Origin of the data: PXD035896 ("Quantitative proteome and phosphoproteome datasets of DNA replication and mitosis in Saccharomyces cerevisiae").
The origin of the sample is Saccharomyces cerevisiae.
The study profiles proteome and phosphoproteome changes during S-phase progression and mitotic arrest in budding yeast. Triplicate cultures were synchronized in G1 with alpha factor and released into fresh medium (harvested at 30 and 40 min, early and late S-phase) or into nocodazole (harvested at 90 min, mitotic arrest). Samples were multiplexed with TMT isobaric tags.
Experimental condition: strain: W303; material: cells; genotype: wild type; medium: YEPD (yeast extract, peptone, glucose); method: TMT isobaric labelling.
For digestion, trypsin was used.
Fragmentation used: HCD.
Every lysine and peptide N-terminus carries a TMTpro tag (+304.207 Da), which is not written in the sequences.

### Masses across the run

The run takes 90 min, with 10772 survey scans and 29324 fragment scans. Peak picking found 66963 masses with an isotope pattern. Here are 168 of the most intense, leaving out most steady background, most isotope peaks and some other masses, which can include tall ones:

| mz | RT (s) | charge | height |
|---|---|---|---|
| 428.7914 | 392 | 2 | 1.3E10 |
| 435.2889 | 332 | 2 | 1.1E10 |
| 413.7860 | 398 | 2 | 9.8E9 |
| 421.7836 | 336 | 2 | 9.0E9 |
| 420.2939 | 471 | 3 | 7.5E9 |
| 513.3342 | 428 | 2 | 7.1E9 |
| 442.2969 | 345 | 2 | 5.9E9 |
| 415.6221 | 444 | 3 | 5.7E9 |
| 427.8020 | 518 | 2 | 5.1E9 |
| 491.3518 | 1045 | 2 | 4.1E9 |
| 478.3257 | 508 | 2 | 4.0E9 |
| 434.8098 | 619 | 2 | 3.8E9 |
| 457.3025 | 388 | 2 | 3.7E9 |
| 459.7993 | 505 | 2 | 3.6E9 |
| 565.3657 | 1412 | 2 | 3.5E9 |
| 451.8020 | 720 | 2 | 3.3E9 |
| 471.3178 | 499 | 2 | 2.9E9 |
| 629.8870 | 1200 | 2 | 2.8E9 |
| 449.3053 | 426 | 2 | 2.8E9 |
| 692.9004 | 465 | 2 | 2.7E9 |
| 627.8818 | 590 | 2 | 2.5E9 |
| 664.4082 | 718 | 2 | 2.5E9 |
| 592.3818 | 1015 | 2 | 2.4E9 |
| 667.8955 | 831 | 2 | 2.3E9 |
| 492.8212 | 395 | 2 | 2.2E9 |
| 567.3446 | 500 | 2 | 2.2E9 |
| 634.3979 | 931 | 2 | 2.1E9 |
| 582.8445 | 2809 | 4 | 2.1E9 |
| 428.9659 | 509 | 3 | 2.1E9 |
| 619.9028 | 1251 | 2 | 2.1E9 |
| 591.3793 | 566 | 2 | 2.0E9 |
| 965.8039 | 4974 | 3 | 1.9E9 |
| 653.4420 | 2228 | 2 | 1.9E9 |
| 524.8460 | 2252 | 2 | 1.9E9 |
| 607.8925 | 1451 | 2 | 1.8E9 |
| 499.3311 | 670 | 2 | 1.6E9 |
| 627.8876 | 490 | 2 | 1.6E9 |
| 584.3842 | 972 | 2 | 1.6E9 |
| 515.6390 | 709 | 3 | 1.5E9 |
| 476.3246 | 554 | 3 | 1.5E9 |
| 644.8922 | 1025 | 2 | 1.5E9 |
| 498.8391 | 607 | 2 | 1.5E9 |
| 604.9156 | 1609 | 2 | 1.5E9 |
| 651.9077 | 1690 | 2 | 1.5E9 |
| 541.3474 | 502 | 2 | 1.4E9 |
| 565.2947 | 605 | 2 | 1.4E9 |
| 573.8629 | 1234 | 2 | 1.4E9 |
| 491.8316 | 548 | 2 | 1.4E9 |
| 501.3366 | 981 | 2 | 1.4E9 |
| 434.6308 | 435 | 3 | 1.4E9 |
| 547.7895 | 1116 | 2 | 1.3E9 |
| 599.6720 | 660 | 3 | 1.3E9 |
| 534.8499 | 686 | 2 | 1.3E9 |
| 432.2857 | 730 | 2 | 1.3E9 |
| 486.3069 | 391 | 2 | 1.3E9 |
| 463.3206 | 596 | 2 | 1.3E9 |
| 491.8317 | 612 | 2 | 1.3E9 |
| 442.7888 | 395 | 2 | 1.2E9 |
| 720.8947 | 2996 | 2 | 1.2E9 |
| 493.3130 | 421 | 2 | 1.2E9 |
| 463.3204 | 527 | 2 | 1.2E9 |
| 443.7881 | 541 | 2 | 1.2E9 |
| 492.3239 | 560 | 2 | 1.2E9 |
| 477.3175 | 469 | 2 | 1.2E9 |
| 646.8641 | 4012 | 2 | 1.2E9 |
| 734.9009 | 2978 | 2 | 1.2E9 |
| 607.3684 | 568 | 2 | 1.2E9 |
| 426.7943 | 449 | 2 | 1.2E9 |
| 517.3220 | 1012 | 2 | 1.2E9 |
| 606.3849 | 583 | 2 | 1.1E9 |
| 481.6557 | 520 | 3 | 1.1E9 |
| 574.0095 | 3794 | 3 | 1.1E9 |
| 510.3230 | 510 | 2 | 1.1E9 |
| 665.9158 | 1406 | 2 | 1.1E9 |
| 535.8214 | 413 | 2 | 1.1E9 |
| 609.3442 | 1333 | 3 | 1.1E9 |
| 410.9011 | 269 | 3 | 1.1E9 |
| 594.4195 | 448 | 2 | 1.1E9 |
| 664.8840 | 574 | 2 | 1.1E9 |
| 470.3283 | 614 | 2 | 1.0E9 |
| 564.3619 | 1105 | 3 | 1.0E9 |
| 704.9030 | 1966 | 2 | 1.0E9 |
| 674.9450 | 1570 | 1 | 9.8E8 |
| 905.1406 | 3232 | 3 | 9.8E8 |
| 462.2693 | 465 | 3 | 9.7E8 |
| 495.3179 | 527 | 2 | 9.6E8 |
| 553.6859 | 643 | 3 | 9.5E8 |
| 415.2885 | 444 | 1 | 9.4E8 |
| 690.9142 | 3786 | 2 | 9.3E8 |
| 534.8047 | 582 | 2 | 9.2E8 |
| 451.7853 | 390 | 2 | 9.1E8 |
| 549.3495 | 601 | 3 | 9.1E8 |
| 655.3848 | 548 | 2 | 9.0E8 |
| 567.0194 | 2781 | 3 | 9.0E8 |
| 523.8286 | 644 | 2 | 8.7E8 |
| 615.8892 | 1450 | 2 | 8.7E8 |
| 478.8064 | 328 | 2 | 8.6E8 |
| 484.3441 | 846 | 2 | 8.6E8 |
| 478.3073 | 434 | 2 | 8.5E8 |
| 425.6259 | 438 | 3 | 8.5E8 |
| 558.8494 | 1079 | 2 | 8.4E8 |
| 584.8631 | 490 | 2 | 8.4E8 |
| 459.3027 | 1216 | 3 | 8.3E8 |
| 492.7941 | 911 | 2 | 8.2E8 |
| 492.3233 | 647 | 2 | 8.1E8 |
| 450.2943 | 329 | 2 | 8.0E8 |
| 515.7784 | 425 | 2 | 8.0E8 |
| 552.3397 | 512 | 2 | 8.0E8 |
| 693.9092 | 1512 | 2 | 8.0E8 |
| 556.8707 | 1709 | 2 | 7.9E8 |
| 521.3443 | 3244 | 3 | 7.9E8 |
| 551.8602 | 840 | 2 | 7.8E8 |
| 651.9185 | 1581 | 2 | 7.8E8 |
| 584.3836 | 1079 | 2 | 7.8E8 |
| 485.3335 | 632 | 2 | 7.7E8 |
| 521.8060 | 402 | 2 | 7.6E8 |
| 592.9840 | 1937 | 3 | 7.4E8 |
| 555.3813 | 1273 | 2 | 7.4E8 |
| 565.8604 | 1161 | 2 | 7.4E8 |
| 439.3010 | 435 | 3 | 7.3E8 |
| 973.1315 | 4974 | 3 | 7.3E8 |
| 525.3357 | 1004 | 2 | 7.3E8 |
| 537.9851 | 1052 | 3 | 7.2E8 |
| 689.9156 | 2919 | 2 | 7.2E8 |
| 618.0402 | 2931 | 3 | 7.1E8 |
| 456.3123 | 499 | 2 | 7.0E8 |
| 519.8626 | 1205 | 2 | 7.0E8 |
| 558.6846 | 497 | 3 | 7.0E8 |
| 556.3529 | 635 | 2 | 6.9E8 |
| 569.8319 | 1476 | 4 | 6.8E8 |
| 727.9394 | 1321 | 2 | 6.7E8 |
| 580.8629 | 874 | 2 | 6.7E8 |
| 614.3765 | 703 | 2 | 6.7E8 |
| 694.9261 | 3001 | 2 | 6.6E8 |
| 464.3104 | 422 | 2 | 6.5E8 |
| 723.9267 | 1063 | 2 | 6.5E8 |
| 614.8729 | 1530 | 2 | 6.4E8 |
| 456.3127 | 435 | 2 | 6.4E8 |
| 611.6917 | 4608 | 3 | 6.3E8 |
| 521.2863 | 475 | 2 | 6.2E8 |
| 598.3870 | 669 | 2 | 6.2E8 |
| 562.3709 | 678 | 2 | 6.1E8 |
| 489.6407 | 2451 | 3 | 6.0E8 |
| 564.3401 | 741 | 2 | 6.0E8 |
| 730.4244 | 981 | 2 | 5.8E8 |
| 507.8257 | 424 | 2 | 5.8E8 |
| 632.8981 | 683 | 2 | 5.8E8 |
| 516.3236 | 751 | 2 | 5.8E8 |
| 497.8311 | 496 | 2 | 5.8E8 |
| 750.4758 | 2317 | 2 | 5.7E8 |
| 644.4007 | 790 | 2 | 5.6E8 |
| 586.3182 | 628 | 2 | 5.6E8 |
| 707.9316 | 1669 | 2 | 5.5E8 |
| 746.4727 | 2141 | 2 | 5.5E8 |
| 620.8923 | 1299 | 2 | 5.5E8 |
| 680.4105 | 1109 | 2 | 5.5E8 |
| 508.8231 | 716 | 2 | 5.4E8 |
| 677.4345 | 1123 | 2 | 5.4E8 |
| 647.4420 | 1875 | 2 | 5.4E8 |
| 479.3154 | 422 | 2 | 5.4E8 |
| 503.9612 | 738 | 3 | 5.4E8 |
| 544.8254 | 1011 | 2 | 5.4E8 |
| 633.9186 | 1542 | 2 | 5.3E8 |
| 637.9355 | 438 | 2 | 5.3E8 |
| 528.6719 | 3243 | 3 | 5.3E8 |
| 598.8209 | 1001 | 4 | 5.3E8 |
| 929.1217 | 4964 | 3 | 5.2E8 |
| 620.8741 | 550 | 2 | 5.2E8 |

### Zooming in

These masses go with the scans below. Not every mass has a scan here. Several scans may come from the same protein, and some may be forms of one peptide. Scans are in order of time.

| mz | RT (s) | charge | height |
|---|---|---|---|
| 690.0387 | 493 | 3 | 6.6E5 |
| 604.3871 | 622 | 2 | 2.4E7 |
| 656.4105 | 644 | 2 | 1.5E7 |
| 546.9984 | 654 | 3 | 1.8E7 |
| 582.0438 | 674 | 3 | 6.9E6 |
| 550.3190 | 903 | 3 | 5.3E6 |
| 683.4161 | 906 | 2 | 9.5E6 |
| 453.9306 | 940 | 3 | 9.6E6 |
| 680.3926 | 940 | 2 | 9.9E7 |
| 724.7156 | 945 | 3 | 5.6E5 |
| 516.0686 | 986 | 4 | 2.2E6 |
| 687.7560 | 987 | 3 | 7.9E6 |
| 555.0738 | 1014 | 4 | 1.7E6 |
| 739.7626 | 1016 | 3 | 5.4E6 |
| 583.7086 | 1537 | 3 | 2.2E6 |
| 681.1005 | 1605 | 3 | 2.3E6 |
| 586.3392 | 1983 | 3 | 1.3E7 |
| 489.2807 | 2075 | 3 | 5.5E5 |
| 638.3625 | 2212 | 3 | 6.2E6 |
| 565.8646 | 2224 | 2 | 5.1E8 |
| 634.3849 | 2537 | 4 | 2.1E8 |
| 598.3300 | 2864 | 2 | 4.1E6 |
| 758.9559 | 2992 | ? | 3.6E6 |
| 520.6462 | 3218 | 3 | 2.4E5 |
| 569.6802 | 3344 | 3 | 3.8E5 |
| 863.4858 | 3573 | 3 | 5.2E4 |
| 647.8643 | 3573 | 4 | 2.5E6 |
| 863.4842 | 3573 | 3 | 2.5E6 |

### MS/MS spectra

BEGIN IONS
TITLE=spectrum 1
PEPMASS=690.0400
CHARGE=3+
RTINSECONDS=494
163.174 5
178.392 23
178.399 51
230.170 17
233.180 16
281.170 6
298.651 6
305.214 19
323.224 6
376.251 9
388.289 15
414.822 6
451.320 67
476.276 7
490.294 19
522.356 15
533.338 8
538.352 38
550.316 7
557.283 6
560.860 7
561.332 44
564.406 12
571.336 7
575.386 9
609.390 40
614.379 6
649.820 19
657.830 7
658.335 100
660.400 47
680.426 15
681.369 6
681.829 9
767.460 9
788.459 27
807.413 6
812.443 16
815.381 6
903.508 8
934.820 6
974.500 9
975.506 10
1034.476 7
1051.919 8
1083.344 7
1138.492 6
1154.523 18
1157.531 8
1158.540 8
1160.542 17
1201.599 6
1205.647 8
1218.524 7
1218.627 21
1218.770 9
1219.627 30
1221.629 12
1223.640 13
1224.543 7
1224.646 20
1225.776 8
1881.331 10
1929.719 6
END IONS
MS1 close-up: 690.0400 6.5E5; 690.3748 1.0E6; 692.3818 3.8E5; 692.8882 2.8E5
Fragment ions:
451.320 y1
660.400 b4
561.332 b3
609.390 y3
538.352 y2
788.459 b5
305.214 intact tag
490.294 b2
680.426 y4
767.460 y5
376.251 b1
533.338 a3
Candidate: ANAVQNNNGNSAASK
How sure: very strong, 99%
Competing matches: none found

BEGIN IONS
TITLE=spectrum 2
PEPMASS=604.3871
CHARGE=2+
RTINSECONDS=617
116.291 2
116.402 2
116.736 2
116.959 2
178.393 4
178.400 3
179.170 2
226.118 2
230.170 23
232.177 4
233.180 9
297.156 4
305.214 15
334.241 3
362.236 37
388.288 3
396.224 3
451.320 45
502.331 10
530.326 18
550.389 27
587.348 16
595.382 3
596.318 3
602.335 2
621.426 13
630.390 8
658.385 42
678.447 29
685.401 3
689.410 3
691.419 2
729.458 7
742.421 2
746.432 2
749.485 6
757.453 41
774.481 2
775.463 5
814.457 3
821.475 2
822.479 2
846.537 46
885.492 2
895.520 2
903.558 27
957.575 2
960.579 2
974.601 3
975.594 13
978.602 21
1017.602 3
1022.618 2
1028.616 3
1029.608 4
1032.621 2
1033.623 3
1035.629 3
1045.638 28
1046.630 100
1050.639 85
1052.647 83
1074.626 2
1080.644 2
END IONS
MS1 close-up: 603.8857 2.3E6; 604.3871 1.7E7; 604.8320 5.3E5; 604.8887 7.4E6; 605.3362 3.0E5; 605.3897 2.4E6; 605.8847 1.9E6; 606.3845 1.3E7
Fragment ions:
846.537 y6
451.320 y1
658.385 b5
757.453 b6
362.236 b1
678.447 y4
550.389 y2
530.326 b3
587.348 b4
305.214 intact tag
621.426 y3
502.331 a3
630.390 a5
729.458 a6
749.485 y5
297.156 internal-PAGA
396.224 internal-PAGAV
334.241 a1
595.382 precursor-H2O++
226.118 internal-PAG
Candidate: GPAGAVK
How sure: very strong, 99%
Competing matches: none found

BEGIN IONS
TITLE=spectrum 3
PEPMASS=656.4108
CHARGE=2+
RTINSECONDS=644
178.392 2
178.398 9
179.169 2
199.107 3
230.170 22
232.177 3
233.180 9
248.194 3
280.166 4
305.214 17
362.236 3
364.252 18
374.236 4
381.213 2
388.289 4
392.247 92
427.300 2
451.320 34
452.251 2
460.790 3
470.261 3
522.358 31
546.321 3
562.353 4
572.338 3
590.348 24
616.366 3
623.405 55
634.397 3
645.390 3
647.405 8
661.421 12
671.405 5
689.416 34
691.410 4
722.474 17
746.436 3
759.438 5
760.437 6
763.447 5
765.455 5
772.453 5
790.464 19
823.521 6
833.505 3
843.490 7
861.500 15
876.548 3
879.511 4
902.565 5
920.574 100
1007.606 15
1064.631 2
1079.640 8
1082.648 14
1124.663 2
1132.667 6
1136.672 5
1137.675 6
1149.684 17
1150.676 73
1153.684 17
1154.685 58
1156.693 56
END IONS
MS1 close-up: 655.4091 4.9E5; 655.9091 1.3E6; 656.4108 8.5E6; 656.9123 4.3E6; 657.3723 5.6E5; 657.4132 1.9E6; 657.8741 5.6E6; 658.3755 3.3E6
Fragment ions:
920.574 y6
392.247 b1
623.405 y3
451.320 y1
689.416 b4
522.358 y2
590.348 b3
790.464 b5
364.252 a1
722.474 y4
305.214 intact tag
861.500 b6
661.421 a4
647.405 precursor-H2O++
843.490 b6-H2O
823.521 y5
772.453 b5-H2O
902.565 y6-H2O
671.405 b4-H2O
562.353 a3
833.505 a6
199.107 internal-PT
460.790 y6++
572.338 b3-H2O
470.261 internal-PTVTA
Candidate: SPTVTAK
How sure: very strong, 99%
Competing matches: none found

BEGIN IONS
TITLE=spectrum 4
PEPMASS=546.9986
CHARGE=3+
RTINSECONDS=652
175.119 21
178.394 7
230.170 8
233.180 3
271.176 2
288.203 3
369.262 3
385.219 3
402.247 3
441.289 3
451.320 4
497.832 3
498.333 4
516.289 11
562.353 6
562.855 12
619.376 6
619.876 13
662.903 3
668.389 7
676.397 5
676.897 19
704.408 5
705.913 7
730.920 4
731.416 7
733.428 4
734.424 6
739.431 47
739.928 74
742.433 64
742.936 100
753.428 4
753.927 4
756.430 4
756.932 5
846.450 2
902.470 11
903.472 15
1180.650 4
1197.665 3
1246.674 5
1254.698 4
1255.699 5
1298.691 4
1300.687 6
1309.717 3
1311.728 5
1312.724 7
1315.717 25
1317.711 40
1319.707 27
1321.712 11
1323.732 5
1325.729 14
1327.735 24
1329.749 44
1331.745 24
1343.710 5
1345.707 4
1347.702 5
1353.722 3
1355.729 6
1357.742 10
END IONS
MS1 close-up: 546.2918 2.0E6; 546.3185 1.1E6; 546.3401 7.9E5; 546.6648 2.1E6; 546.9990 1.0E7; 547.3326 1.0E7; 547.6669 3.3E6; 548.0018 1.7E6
Fragment ions:
175.119 y1
902.470 y8
516.289 y4
619.376 b6++
562.353 b5++
676.397 b7++
441.289 b3++
369.262 b1++
497.832 b4++
288.203 y2
402.247 y3
385.219 y3-NH3
271.176 y2-NH3
Candidate: KGSLENNIR
How sure: strong, 90%
Competing matches: none found

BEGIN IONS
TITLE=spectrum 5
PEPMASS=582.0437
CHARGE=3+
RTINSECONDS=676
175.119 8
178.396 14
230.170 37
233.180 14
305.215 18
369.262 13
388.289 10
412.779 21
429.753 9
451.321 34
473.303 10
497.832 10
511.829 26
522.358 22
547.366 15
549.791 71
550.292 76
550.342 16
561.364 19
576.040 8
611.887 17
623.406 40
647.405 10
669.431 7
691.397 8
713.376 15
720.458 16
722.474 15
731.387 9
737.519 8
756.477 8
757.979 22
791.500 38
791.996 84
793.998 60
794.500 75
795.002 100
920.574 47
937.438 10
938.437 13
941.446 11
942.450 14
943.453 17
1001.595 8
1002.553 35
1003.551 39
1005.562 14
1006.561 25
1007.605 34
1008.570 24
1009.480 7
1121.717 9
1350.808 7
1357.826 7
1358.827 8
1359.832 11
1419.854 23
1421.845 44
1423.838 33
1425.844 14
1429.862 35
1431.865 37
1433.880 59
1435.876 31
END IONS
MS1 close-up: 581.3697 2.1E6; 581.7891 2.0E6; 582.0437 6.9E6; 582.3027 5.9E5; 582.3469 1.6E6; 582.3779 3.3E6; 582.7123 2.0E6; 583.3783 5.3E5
Compared with scan 3, this peptide measures about 432.30 Da heavier. Shared peaks include that scan's y1, y2, y3, y4 and y6. Moved by the same mass: scan 3's b4 to 1121.717 (b5 here).
Fragment ions:
920.574 y6
623.406 y3
1007.605 y7
451.321 y1
511.829 b4++
522.358 y2
412.779 b2++
561.364 b5++
305.215 intact tag
611.887 b6++
722.474 y4
369.262 b1++
647.405 b7++
1121.717 b5
737.519 b1
576.040 precursor-H2O+++
Candidate: KSPTVTAK
How sure: very strong, 99%
Competing matches: none found

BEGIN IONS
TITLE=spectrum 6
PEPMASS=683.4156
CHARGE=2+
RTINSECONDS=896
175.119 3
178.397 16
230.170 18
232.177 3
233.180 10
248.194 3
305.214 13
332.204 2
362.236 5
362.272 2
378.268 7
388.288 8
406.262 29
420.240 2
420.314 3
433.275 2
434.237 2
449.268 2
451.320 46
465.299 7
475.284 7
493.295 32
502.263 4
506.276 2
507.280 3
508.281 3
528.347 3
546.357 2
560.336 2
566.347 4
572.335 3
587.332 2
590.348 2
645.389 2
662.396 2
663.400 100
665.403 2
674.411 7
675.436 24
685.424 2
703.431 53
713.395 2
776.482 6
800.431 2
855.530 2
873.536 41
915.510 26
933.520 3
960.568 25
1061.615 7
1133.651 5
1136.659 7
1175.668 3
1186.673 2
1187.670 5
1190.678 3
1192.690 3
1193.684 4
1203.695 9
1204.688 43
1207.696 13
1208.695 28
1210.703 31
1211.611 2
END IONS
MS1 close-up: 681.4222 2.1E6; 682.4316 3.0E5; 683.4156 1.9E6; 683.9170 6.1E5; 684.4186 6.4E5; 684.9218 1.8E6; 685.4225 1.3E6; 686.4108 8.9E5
Fragment ions:
663.400 y3
703.431 b4
451.320 y1
873.536 y5
493.295 b2
406.262 b1
915.510 b6
960.568 y6
675.436 a4
305.214 intact tag
465.299 a2
378.268 a1
475.284 b2-H2O
674.411 precursor-H2O++
776.482 y4
566.347 y2
572.335 b3-H2O
855.530 y5-H2O
685.424 b4-H2O
645.389 y3-H2O
590.348 b3
Candidate: TSPLPDK
How sure: very strong, 99%
Competing matches: none found

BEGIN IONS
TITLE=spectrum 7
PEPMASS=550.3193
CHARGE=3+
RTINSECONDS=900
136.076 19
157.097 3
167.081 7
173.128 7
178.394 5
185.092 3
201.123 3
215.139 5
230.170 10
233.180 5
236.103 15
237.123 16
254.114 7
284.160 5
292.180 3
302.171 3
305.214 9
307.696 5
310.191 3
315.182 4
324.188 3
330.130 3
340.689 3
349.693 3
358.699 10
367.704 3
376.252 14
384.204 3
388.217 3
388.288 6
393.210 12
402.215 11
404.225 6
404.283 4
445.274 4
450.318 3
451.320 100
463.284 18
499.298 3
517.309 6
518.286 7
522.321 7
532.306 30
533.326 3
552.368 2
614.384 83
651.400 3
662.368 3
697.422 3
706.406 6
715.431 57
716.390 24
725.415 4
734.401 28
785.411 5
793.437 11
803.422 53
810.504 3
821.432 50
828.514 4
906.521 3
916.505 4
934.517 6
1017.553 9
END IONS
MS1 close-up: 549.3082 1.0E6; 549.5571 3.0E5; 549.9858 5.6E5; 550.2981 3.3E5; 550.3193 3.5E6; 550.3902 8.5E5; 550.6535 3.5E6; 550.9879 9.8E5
Fragment ions:
451.320 y1
614.384 y2
715.431 y3
803.422 b6-H2O
821.432 b6
532.306 b3-H2O
734.401 b5
716.390 b5-H2O
136.076 immonium Y
463.284 b2
376.252 b1
793.437 a6
305.214 intact tag
1017.553 b8-H2O
522.321 a3
167.081 internal-SP-H2O
173.128 internal-SL-CO
934.517 b7
706.406 a5
307.696 y2++
284.160 internal-SLT-H2O
215.139 internal-LT
828.514 y4
916.505 b7-H2O
445.274 b2-H2O
697.422 y3-H2O
302.171 internal-SLT
906.521 a7
810.504 y4-H2O
201.123 internal-SL
157.097 internal-SP-CO
185.092 internal-SP
Candidate: ASSPSSLTYK
How sure: very strong, 99%
Competing matches: none found

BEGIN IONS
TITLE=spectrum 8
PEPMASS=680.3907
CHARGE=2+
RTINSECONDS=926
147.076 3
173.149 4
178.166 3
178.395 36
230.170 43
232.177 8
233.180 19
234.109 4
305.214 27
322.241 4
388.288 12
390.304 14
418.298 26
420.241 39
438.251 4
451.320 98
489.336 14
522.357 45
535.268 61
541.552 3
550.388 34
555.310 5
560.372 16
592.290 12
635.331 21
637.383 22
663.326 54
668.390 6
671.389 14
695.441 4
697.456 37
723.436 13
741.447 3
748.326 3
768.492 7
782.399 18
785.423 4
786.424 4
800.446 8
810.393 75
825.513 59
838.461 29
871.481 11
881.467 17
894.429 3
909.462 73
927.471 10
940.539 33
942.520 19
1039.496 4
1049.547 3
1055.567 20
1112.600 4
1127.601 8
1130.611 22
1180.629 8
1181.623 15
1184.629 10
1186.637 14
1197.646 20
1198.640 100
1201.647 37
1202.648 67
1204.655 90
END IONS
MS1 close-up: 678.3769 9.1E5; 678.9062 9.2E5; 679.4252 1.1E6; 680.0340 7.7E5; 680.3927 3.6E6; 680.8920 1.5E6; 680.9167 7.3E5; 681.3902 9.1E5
Fragment ions:
451.320 y1
810.393 b5
909.462 b6
535.268 b2
825.513 y5
663.326 b4
420.241 b1
697.456 y3
550.388 y2
940.539 y6
305.214 intact tag
635.331 a4
782.399 a5
881.467 a6
671.389 precursor-H2O++
592.290 b3
768.492 y4
Candidate: DDGAFVK
How sure: very strong, 99%
Competing matches: none found

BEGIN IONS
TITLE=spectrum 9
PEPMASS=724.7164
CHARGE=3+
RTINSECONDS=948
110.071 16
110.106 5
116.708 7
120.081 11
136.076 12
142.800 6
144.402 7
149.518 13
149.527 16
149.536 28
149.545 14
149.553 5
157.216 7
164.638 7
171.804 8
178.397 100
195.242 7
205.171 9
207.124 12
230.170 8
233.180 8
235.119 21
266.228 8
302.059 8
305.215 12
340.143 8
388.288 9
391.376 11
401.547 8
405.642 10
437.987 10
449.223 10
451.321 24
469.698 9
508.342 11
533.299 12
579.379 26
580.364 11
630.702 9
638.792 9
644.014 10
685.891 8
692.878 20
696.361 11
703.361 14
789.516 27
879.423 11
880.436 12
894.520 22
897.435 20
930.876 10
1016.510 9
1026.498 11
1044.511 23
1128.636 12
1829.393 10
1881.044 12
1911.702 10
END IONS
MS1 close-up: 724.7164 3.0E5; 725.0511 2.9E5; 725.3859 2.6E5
Fragment ions:
451.321 y1
1044.511 b6
894.520 y5
897.435 b5
110.071 immonium H
1128.636 y7
136.076 immonium Y
533.299 b2
305.215 intact tag
879.423 b5-H2O
696.361 b3
1026.498 b6-H2O
580.364 y2
120.081 immonium F
1016.510 a6
Candidate: NNYNSFPHSNLEK
How sure: very strong, 98%
Competing matches: none found

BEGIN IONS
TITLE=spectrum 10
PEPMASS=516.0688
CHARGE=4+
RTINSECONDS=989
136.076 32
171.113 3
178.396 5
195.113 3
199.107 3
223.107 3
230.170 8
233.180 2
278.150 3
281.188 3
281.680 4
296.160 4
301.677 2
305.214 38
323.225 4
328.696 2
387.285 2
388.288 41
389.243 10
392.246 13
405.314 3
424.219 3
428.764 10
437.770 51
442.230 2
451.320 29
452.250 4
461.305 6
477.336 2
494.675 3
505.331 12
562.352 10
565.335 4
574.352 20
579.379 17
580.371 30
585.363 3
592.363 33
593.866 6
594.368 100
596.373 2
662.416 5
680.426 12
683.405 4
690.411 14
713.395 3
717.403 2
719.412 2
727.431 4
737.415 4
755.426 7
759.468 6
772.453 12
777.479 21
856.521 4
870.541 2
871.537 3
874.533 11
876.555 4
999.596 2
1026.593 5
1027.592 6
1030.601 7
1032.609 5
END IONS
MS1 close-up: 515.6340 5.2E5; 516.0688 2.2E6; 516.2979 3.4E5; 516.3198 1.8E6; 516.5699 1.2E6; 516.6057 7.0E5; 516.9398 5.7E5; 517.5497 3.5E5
Fragment ions:
594.368 b5++
437.770 y5++
305.214 intact tag
592.363 b3
136.076 immonium Y
451.320 y1
777.479 y4
574.352 b3-H2O
579.379 y2
392.246 b1
680.426 y3
505.331 b2
874.533 y5
389.243 y4++
562.352 y2-NH3
428.764 y5-H2O++
755.426 b4
759.468 y4-H2O
662.416 y3-H2O
296.160 internal-PPT
727.431 a4
856.521 y5-H2O
683.405 internal-SYK
737.415 b4-H2O
281.680 y2-NH3++
585.363 b5-H2O++
199.107 internal-PT
278.150 internal-PPT-H2O
171.113 internal-PT-CO
195.113 internal-PP
424.219 internal-PPTQ
477.336 a2
596.373 internal-YK
Candidate: SISYKPPTQK
How sure: very strong, 99%
Competing matches: none found

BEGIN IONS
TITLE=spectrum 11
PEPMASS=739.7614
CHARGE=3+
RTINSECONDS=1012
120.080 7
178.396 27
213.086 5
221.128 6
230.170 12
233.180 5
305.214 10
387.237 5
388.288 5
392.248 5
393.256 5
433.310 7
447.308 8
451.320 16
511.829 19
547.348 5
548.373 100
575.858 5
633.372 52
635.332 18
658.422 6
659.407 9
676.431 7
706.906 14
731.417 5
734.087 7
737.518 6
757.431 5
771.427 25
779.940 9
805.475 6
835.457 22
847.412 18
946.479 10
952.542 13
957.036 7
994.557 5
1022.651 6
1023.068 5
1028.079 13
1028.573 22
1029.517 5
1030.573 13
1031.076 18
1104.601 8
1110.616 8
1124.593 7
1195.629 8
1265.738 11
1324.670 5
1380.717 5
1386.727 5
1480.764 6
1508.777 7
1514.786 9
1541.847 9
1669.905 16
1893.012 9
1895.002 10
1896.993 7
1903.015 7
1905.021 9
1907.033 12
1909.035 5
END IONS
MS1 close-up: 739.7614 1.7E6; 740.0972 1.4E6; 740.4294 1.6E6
Fragment ions:
548.373 y2
633.372 b7++
771.427 b9++
835.457 b10++
511.829 b4++
451.320 y1
1669.905 b10
706.906 b8++
952.542 y5
1265.738 b7
305.214 intact tag
659.407 y3-NH3
1541.847 b9
1195.629 y8
447.308 b3++
1124.593 y7
433.310 y1-H2O
120.080 immonium F
734.087 precursor-NH3+++
676.431 y3
737.518 b1
1022.651 b4
658.422 y3-H2O
805.475 y4
1480.764 y11
547.348 b5++
575.858 b6++
1324.670 y9
Candidate: KGVEAGDFEQPK
How sure: very strong, 99%
Competing matches: none found

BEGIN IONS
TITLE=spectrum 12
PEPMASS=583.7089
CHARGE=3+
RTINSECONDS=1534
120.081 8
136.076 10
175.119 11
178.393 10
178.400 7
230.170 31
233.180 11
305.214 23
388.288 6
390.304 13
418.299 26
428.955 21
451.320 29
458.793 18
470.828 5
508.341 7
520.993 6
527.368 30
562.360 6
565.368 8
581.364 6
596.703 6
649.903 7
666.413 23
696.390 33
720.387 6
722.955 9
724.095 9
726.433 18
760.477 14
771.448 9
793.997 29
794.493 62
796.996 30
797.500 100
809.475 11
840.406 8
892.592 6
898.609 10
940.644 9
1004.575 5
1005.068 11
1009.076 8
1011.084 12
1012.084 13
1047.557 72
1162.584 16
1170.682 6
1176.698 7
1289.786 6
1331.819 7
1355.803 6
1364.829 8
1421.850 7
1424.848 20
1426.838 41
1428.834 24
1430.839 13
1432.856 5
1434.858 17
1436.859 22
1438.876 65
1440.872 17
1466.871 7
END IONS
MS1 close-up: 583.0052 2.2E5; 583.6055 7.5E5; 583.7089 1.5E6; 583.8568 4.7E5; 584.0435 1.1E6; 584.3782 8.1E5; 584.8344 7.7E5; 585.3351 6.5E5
Fragment ions:
696.390 b3
527.368 y4++
451.320 y1
418.299 b1
666.413 y6++
305.214 intact tag
390.304 a1
809.475 b4
136.076 immonium Y
940.644 y3
649.903 b6++
1331.819 y6
581.364 b2
470.828 y3++
Candidate: IYDLGKK
How sure: strong, 95%
Competing matches: none found

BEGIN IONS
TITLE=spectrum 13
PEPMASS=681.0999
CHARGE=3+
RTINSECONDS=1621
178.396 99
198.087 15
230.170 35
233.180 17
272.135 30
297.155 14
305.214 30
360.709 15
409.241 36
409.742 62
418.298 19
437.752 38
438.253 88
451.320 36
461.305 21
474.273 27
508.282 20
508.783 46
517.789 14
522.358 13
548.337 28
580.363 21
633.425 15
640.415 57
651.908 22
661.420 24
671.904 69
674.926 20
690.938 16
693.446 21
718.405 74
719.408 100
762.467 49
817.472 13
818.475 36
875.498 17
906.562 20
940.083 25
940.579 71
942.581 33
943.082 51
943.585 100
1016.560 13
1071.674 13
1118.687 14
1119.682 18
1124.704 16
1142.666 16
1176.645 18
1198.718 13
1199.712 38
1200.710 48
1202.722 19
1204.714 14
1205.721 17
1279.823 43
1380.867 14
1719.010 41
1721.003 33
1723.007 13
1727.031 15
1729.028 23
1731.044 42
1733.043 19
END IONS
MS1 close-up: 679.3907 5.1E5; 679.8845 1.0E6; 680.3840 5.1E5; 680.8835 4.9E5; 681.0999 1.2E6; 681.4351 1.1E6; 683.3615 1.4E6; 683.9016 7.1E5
Fragment ions:
640.415 y6++
762.467 b5
1279.823 y6
451.320 y1
305.214 intact tag
548.337 b3
661.420 b4
461.305 b2
580.363 y2
693.446 y3
674.926 b8++
690.938 y7++
633.425 a4
1380.867 y7
Candidate: GVSITPGKIEK
How sure: very strong, 99%
Competing matches: none found

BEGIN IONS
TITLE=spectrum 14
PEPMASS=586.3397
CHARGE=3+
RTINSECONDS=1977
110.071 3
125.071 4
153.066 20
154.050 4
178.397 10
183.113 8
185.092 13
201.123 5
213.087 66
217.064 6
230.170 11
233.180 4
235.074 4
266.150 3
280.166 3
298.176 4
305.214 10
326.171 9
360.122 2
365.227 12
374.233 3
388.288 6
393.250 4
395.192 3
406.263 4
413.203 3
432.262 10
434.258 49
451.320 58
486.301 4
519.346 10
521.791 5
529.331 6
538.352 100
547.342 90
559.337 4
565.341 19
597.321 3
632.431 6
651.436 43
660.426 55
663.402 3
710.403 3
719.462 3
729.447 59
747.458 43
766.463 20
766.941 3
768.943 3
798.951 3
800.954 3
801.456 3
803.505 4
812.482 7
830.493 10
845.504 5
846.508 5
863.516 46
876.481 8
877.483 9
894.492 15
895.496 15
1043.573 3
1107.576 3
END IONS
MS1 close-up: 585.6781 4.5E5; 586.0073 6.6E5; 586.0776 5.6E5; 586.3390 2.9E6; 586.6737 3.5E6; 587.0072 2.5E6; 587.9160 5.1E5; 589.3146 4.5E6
Fragment ions:
538.352 y2
547.342 b2
213.087 internal-PD
729.447 b4-H2O
451.320 y1
660.426 b3
434.258 b1
863.516 y5
747.458 b4
651.436 y3
766.463 y4
895.496 b5 isotope
894.492 b5
185.092 internal-PD-CO
519.346 a2
830.493 b5-CH4SO
432.262 y5++
305.214 intact tag
326.171 internal-PDL
877.483 b5-H2O isotope
876.481 b5-H2O
183.113 internal-LS-H2O
217.064 internal-SM[Oxidation]-H2O
529.331 b2-H2O
632.431 a3
845.504 y5-H2O
201.123 internal-LS
235.074 internal-SM[Oxidation]
406.263 a1
597.321 y8-NH3++
719.462 a4
413.203 internal-PDLS
360.122 internal-M[Oxidation]PD
Candidate: EILSM[Oxidation]PDLSK
How sure: very strong, 99%
Competing matches: none found

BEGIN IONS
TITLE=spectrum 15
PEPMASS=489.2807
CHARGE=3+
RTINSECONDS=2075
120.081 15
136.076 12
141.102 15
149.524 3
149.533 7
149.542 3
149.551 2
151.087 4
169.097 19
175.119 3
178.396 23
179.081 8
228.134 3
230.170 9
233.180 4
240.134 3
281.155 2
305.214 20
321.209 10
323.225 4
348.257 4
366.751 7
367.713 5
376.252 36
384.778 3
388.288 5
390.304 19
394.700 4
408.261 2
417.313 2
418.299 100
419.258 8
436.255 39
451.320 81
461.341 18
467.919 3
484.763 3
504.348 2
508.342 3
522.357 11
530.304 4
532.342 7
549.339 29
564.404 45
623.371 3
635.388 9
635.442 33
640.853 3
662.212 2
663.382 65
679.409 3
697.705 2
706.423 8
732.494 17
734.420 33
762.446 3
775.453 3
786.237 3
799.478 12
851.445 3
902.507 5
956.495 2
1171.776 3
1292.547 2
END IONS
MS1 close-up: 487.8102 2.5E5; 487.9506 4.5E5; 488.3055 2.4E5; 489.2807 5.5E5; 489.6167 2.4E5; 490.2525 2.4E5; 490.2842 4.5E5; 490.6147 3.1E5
Fragment ions: none made
Candidate: no confident match

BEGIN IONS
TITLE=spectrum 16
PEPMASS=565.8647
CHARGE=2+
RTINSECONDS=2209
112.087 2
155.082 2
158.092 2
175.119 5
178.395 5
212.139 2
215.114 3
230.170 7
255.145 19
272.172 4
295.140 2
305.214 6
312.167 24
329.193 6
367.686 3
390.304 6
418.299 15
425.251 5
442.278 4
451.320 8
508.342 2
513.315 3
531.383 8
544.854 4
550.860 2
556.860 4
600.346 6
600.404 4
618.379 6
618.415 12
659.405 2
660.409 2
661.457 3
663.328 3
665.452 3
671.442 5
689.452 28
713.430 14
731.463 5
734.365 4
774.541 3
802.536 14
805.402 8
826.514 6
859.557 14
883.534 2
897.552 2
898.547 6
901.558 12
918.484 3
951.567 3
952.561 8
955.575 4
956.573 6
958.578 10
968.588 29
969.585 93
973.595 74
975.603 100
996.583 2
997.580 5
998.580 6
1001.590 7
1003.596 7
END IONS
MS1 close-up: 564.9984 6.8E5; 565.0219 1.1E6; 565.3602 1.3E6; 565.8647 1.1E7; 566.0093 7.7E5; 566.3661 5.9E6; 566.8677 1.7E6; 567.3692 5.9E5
Fragment ions:
689.452 b4
312.167 y3-NH3
255.145 y2-NH3
418.299 b1
713.430 y7
802.536 b5
859.557 b6
618.415 b3
531.383 b2
600.346 y6
305.214 intact tag
329.193 y3
390.304 a1
671.442 b4-H2O
425.251 y4-NH3
175.119 y1
600.404 b3-H2O
556.860 precursor-H2O++
272.172 y2
442.278 y4
661.457 a4
513.315 y5
774.541 a5
158.092 y1-NH3
112.087 immonium R-NH3
Candidate: LLSALGPR
How sure: very strong, 99%
Competing matches: none found

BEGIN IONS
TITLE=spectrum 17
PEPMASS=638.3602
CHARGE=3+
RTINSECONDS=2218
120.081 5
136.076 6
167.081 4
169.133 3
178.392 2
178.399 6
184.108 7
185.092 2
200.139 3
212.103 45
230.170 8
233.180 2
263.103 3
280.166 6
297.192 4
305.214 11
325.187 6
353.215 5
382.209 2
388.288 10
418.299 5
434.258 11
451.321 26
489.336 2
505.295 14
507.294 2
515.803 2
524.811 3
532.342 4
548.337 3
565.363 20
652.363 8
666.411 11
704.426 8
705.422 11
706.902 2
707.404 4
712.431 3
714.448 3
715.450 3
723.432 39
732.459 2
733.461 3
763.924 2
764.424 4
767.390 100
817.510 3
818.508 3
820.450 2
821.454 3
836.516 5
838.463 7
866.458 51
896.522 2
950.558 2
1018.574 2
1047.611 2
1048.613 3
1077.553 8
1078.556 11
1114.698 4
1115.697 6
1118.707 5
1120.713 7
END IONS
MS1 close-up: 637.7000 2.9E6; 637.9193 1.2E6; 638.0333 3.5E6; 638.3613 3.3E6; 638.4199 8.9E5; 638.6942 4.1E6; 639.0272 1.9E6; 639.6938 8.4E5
Fragment ions:
767.390 b4
866.458 b5
212.103 internal-PN
723.432 y4
451.321 y1
565.363 y2
505.295 b2
305.214 intact tag
434.258 b1
1078.556 b7 isotope
705.422 y4-H2O
666.411 y3
1077.553 b7
652.363 b3
838.463 a5
184.108 internal-PN-CO
325.187 internal-PNI
353.215 y4-H2O++
120.081 immonium F
836.516 y5
548.337 y2-NH3
818.508 y5-H2O
263.103 internal-FD
1047.611 y7
950.558 y6
382.209 internal-PNIG
Candidate: EAFDVPNIGTNK
How sure: very strong, 99%
Competing matches: none found

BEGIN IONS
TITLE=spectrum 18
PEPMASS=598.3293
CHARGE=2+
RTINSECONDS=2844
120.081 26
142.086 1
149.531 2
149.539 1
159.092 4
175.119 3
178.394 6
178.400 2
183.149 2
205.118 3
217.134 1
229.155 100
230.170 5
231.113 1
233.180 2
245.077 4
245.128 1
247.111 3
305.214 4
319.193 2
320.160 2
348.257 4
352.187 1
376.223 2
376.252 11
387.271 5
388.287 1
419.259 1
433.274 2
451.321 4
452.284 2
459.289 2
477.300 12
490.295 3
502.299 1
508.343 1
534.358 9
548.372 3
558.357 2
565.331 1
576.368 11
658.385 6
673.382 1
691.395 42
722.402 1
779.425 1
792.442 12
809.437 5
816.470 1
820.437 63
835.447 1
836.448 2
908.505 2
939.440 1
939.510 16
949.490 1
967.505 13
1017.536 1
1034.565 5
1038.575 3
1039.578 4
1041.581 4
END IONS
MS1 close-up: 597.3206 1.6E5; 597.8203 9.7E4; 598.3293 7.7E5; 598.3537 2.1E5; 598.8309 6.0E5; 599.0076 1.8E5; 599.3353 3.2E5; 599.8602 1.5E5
Fragment ions:
229.155 y2
820.437 b5
691.395 b4
120.081 immonium F
939.510 a6
967.505 b6
477.300 b2
792.442 a5
576.368 b3
376.252 b1
305.214 intact tag
348.257 a1
245.077 internal-DE
548.372 a3
376.223 y3
459.289 b2-H2O
558.357 b3-H2O
245.128 internal-FP
217.134 internal-FP-CO
673.382 b4-H2O
949.490 b6-H2O
Candidate: ATVDEFPL
How sure: very strong, 99%
Competing matches: none found

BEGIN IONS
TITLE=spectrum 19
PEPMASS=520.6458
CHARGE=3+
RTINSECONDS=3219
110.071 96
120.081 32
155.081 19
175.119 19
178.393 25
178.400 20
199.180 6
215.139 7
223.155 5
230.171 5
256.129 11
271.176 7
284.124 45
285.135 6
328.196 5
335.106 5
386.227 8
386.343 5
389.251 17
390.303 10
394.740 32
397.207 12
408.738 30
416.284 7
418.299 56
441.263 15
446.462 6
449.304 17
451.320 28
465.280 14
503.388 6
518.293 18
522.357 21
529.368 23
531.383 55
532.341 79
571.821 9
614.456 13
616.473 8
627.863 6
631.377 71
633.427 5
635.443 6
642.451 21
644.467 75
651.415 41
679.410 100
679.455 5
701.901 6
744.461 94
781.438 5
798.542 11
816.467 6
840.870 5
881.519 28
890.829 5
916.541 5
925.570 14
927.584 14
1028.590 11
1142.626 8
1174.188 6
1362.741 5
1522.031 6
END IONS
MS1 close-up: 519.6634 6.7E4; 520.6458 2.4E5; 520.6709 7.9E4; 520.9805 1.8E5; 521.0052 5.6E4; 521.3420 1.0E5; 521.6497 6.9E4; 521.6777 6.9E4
Fragment ions:
679.410 b3
110.071 immonium H
744.461 y6
532.341 b2
631.377 y5
418.299 b1
651.415 a3
120.081 immonium F
408.738 b4++
881.519 y7
175.119 y1
518.293 y4
389.251 y3
441.263 y7++
465.280 b5++
1028.590 y8
390.303 a1
571.821 y9++
1142.626 y9
271.176 y2-NH3
215.139 internal-TI
285.135 internal-FH
816.467 b4
627.863 b8-H2O++
Candidate: LNFHLLETIR
How sure: very strong, 99%
Competing matches: none found

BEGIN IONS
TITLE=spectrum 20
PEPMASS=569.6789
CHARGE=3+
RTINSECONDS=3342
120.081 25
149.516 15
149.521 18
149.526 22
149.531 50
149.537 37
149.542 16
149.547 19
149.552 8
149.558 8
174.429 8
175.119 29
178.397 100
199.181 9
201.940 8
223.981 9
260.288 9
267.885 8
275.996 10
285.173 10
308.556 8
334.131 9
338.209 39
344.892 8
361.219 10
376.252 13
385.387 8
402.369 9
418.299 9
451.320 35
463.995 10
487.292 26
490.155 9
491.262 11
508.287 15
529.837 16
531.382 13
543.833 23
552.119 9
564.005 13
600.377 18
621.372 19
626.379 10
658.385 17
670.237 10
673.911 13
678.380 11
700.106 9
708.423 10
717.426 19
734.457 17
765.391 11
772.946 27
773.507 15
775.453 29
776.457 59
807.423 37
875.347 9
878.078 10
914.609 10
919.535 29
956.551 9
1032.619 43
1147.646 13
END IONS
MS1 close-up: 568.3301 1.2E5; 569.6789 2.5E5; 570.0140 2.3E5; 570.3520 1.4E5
Fragment ions:
1032.619 y9
338.209 b3++
919.535 y8
175.119 y1
487.292 b6++
120.081 immonium F
543.833 b7++
621.372 y5
717.426 b10++
600.377 b8++
658.385 b3-NH3
734.457 y6
508.287 y4
1147.646 y10
564.005 precursor-NH3+++
673.911 b9++
491.262 y4-NH3
708.423 b10-H2O++
361.219 y3
956.551 b6-NH3
Candidate: RVDIGQIIFSVR
How sure: very strong, 99%
Competing matches: none found

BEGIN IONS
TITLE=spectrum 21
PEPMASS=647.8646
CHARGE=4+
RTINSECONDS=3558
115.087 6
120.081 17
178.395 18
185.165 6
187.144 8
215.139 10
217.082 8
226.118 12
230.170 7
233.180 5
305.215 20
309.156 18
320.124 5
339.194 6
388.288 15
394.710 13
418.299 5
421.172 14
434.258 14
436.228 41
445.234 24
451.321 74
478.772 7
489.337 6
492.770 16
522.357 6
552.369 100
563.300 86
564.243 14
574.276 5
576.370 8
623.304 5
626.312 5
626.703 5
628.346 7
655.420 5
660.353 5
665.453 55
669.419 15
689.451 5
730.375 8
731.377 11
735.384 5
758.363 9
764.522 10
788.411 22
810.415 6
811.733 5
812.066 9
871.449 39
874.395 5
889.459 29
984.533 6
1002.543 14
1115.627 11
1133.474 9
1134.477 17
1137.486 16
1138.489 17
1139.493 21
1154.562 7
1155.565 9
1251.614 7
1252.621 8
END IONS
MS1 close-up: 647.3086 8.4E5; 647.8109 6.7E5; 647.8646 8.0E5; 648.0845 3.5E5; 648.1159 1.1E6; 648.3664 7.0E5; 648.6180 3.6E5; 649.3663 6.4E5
Fragment ions:
552.369 y2
563.300 b2
451.321 y1
665.453 y3
871.449 b5-H2O
889.459 b5
788.411 b4
305.215 intact tag
120.081 immonium F
421.172 internal-TGFD
1002.543 b6
434.258 b1
226.118 internal-PQ
1115.627 b7
764.522 y4
215.139 internal-TI
187.144 internal-TI-CO
217.082 internal-DT
984.533 b6-H2O
320.124 internal-GFD
660.353 b3
Candidate: EEPQTIITGFDTSTVITK
How sure: very strong, 99%
Competing matches: none found

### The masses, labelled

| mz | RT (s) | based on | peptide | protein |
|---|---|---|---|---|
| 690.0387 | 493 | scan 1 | ANAVQNNNGNSAASK | SRP21 |
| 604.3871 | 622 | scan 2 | GPAGAVK | HHO1 |
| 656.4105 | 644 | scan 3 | SPTVTAK | HHO1 |
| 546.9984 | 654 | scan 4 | KGSLENNIR | RPL10 |
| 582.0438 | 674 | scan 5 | KSPTVTAK | HHO1 |
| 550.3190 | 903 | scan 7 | ASSPSSLTYK | HHO1 |
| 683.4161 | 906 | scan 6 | TSPLPDK | SDH5 |
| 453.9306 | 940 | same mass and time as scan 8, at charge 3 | DDGAFVK | RPL10 |
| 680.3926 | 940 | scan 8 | DDGAFVK | RPL10 |
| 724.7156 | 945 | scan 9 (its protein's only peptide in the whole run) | NNYNSFPHSNLEK | SIR4 (rests on one peptide) |
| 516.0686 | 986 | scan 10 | SISYKPPTQK | SRP21 |
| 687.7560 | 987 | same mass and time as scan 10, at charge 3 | SISYKPPTQK | SRP21 |
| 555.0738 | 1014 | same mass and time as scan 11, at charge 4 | KGVEAGDFEQPK | HHO1 |
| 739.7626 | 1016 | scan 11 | KGVEAGDFEQPK | HHO1 |
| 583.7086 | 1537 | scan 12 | IYDLGKK | RPL10 |
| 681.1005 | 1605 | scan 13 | GVSITPGKIEK | SRP21 |
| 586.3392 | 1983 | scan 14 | EILSM[Oxidation]PDLSK | SDH5 |
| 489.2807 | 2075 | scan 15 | unknown | - |
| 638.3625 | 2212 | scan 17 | EAFDVPNIGTNK | MKS1 |
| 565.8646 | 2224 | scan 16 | LLSALGPR | SRP21 |
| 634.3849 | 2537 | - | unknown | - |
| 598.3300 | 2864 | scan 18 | ATVDEFPL | RPL10 |
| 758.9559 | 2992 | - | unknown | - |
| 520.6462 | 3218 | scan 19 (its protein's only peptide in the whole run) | LNFHLLETIR | RIT1 (rests on one peptide) |
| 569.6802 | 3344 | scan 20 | RVDIGQIIFSVR | RPL10 |
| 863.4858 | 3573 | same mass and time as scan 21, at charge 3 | EEPQTIITGFDTSTVITK | MKS1 |
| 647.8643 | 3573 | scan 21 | EEPQTIITGFDTSTVITK | MKS1 |
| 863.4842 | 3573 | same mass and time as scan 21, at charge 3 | EEPQTIITGFDTSTVITK | MKS1 |

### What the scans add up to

- Scans 1, 10, 13 and 16: 4 peptides of Signal recognition particle subunit SRP21 (SRP21, P32342). These scans cover residues 27-36, 67-85 and 141-155 of its 167 residues.
- Scans 2, 3, 5, 7 and 11: 5 peptides of Histone H1 (HHO1, P53551). These scans cover residues 96-114, 163-170 and 172-181 of its 258 residues.
- Scans 4, 8, 12, 18 and 20: 5 peptides of Large ribosomal subunit protein uL16 (RPL10, P41805). These scans cover residues 33-39, 41-48, 128-139, 192-198 and 203-211 of its 221 residues.
- Scans 6 and 14: 2 peptides of Succinate dehydrogenase assembly factor 2, mitochondrial (SDH5, Q08230). These scans cover residues 125-131 and 151-160 of its 162 residues.
- Scans 17 and 21: 2 peptides of Negative regulator of RAS-cAMP pathway (MKS1, P34072). These scans cover residues 4-15 and 190-207 of its 584 residues.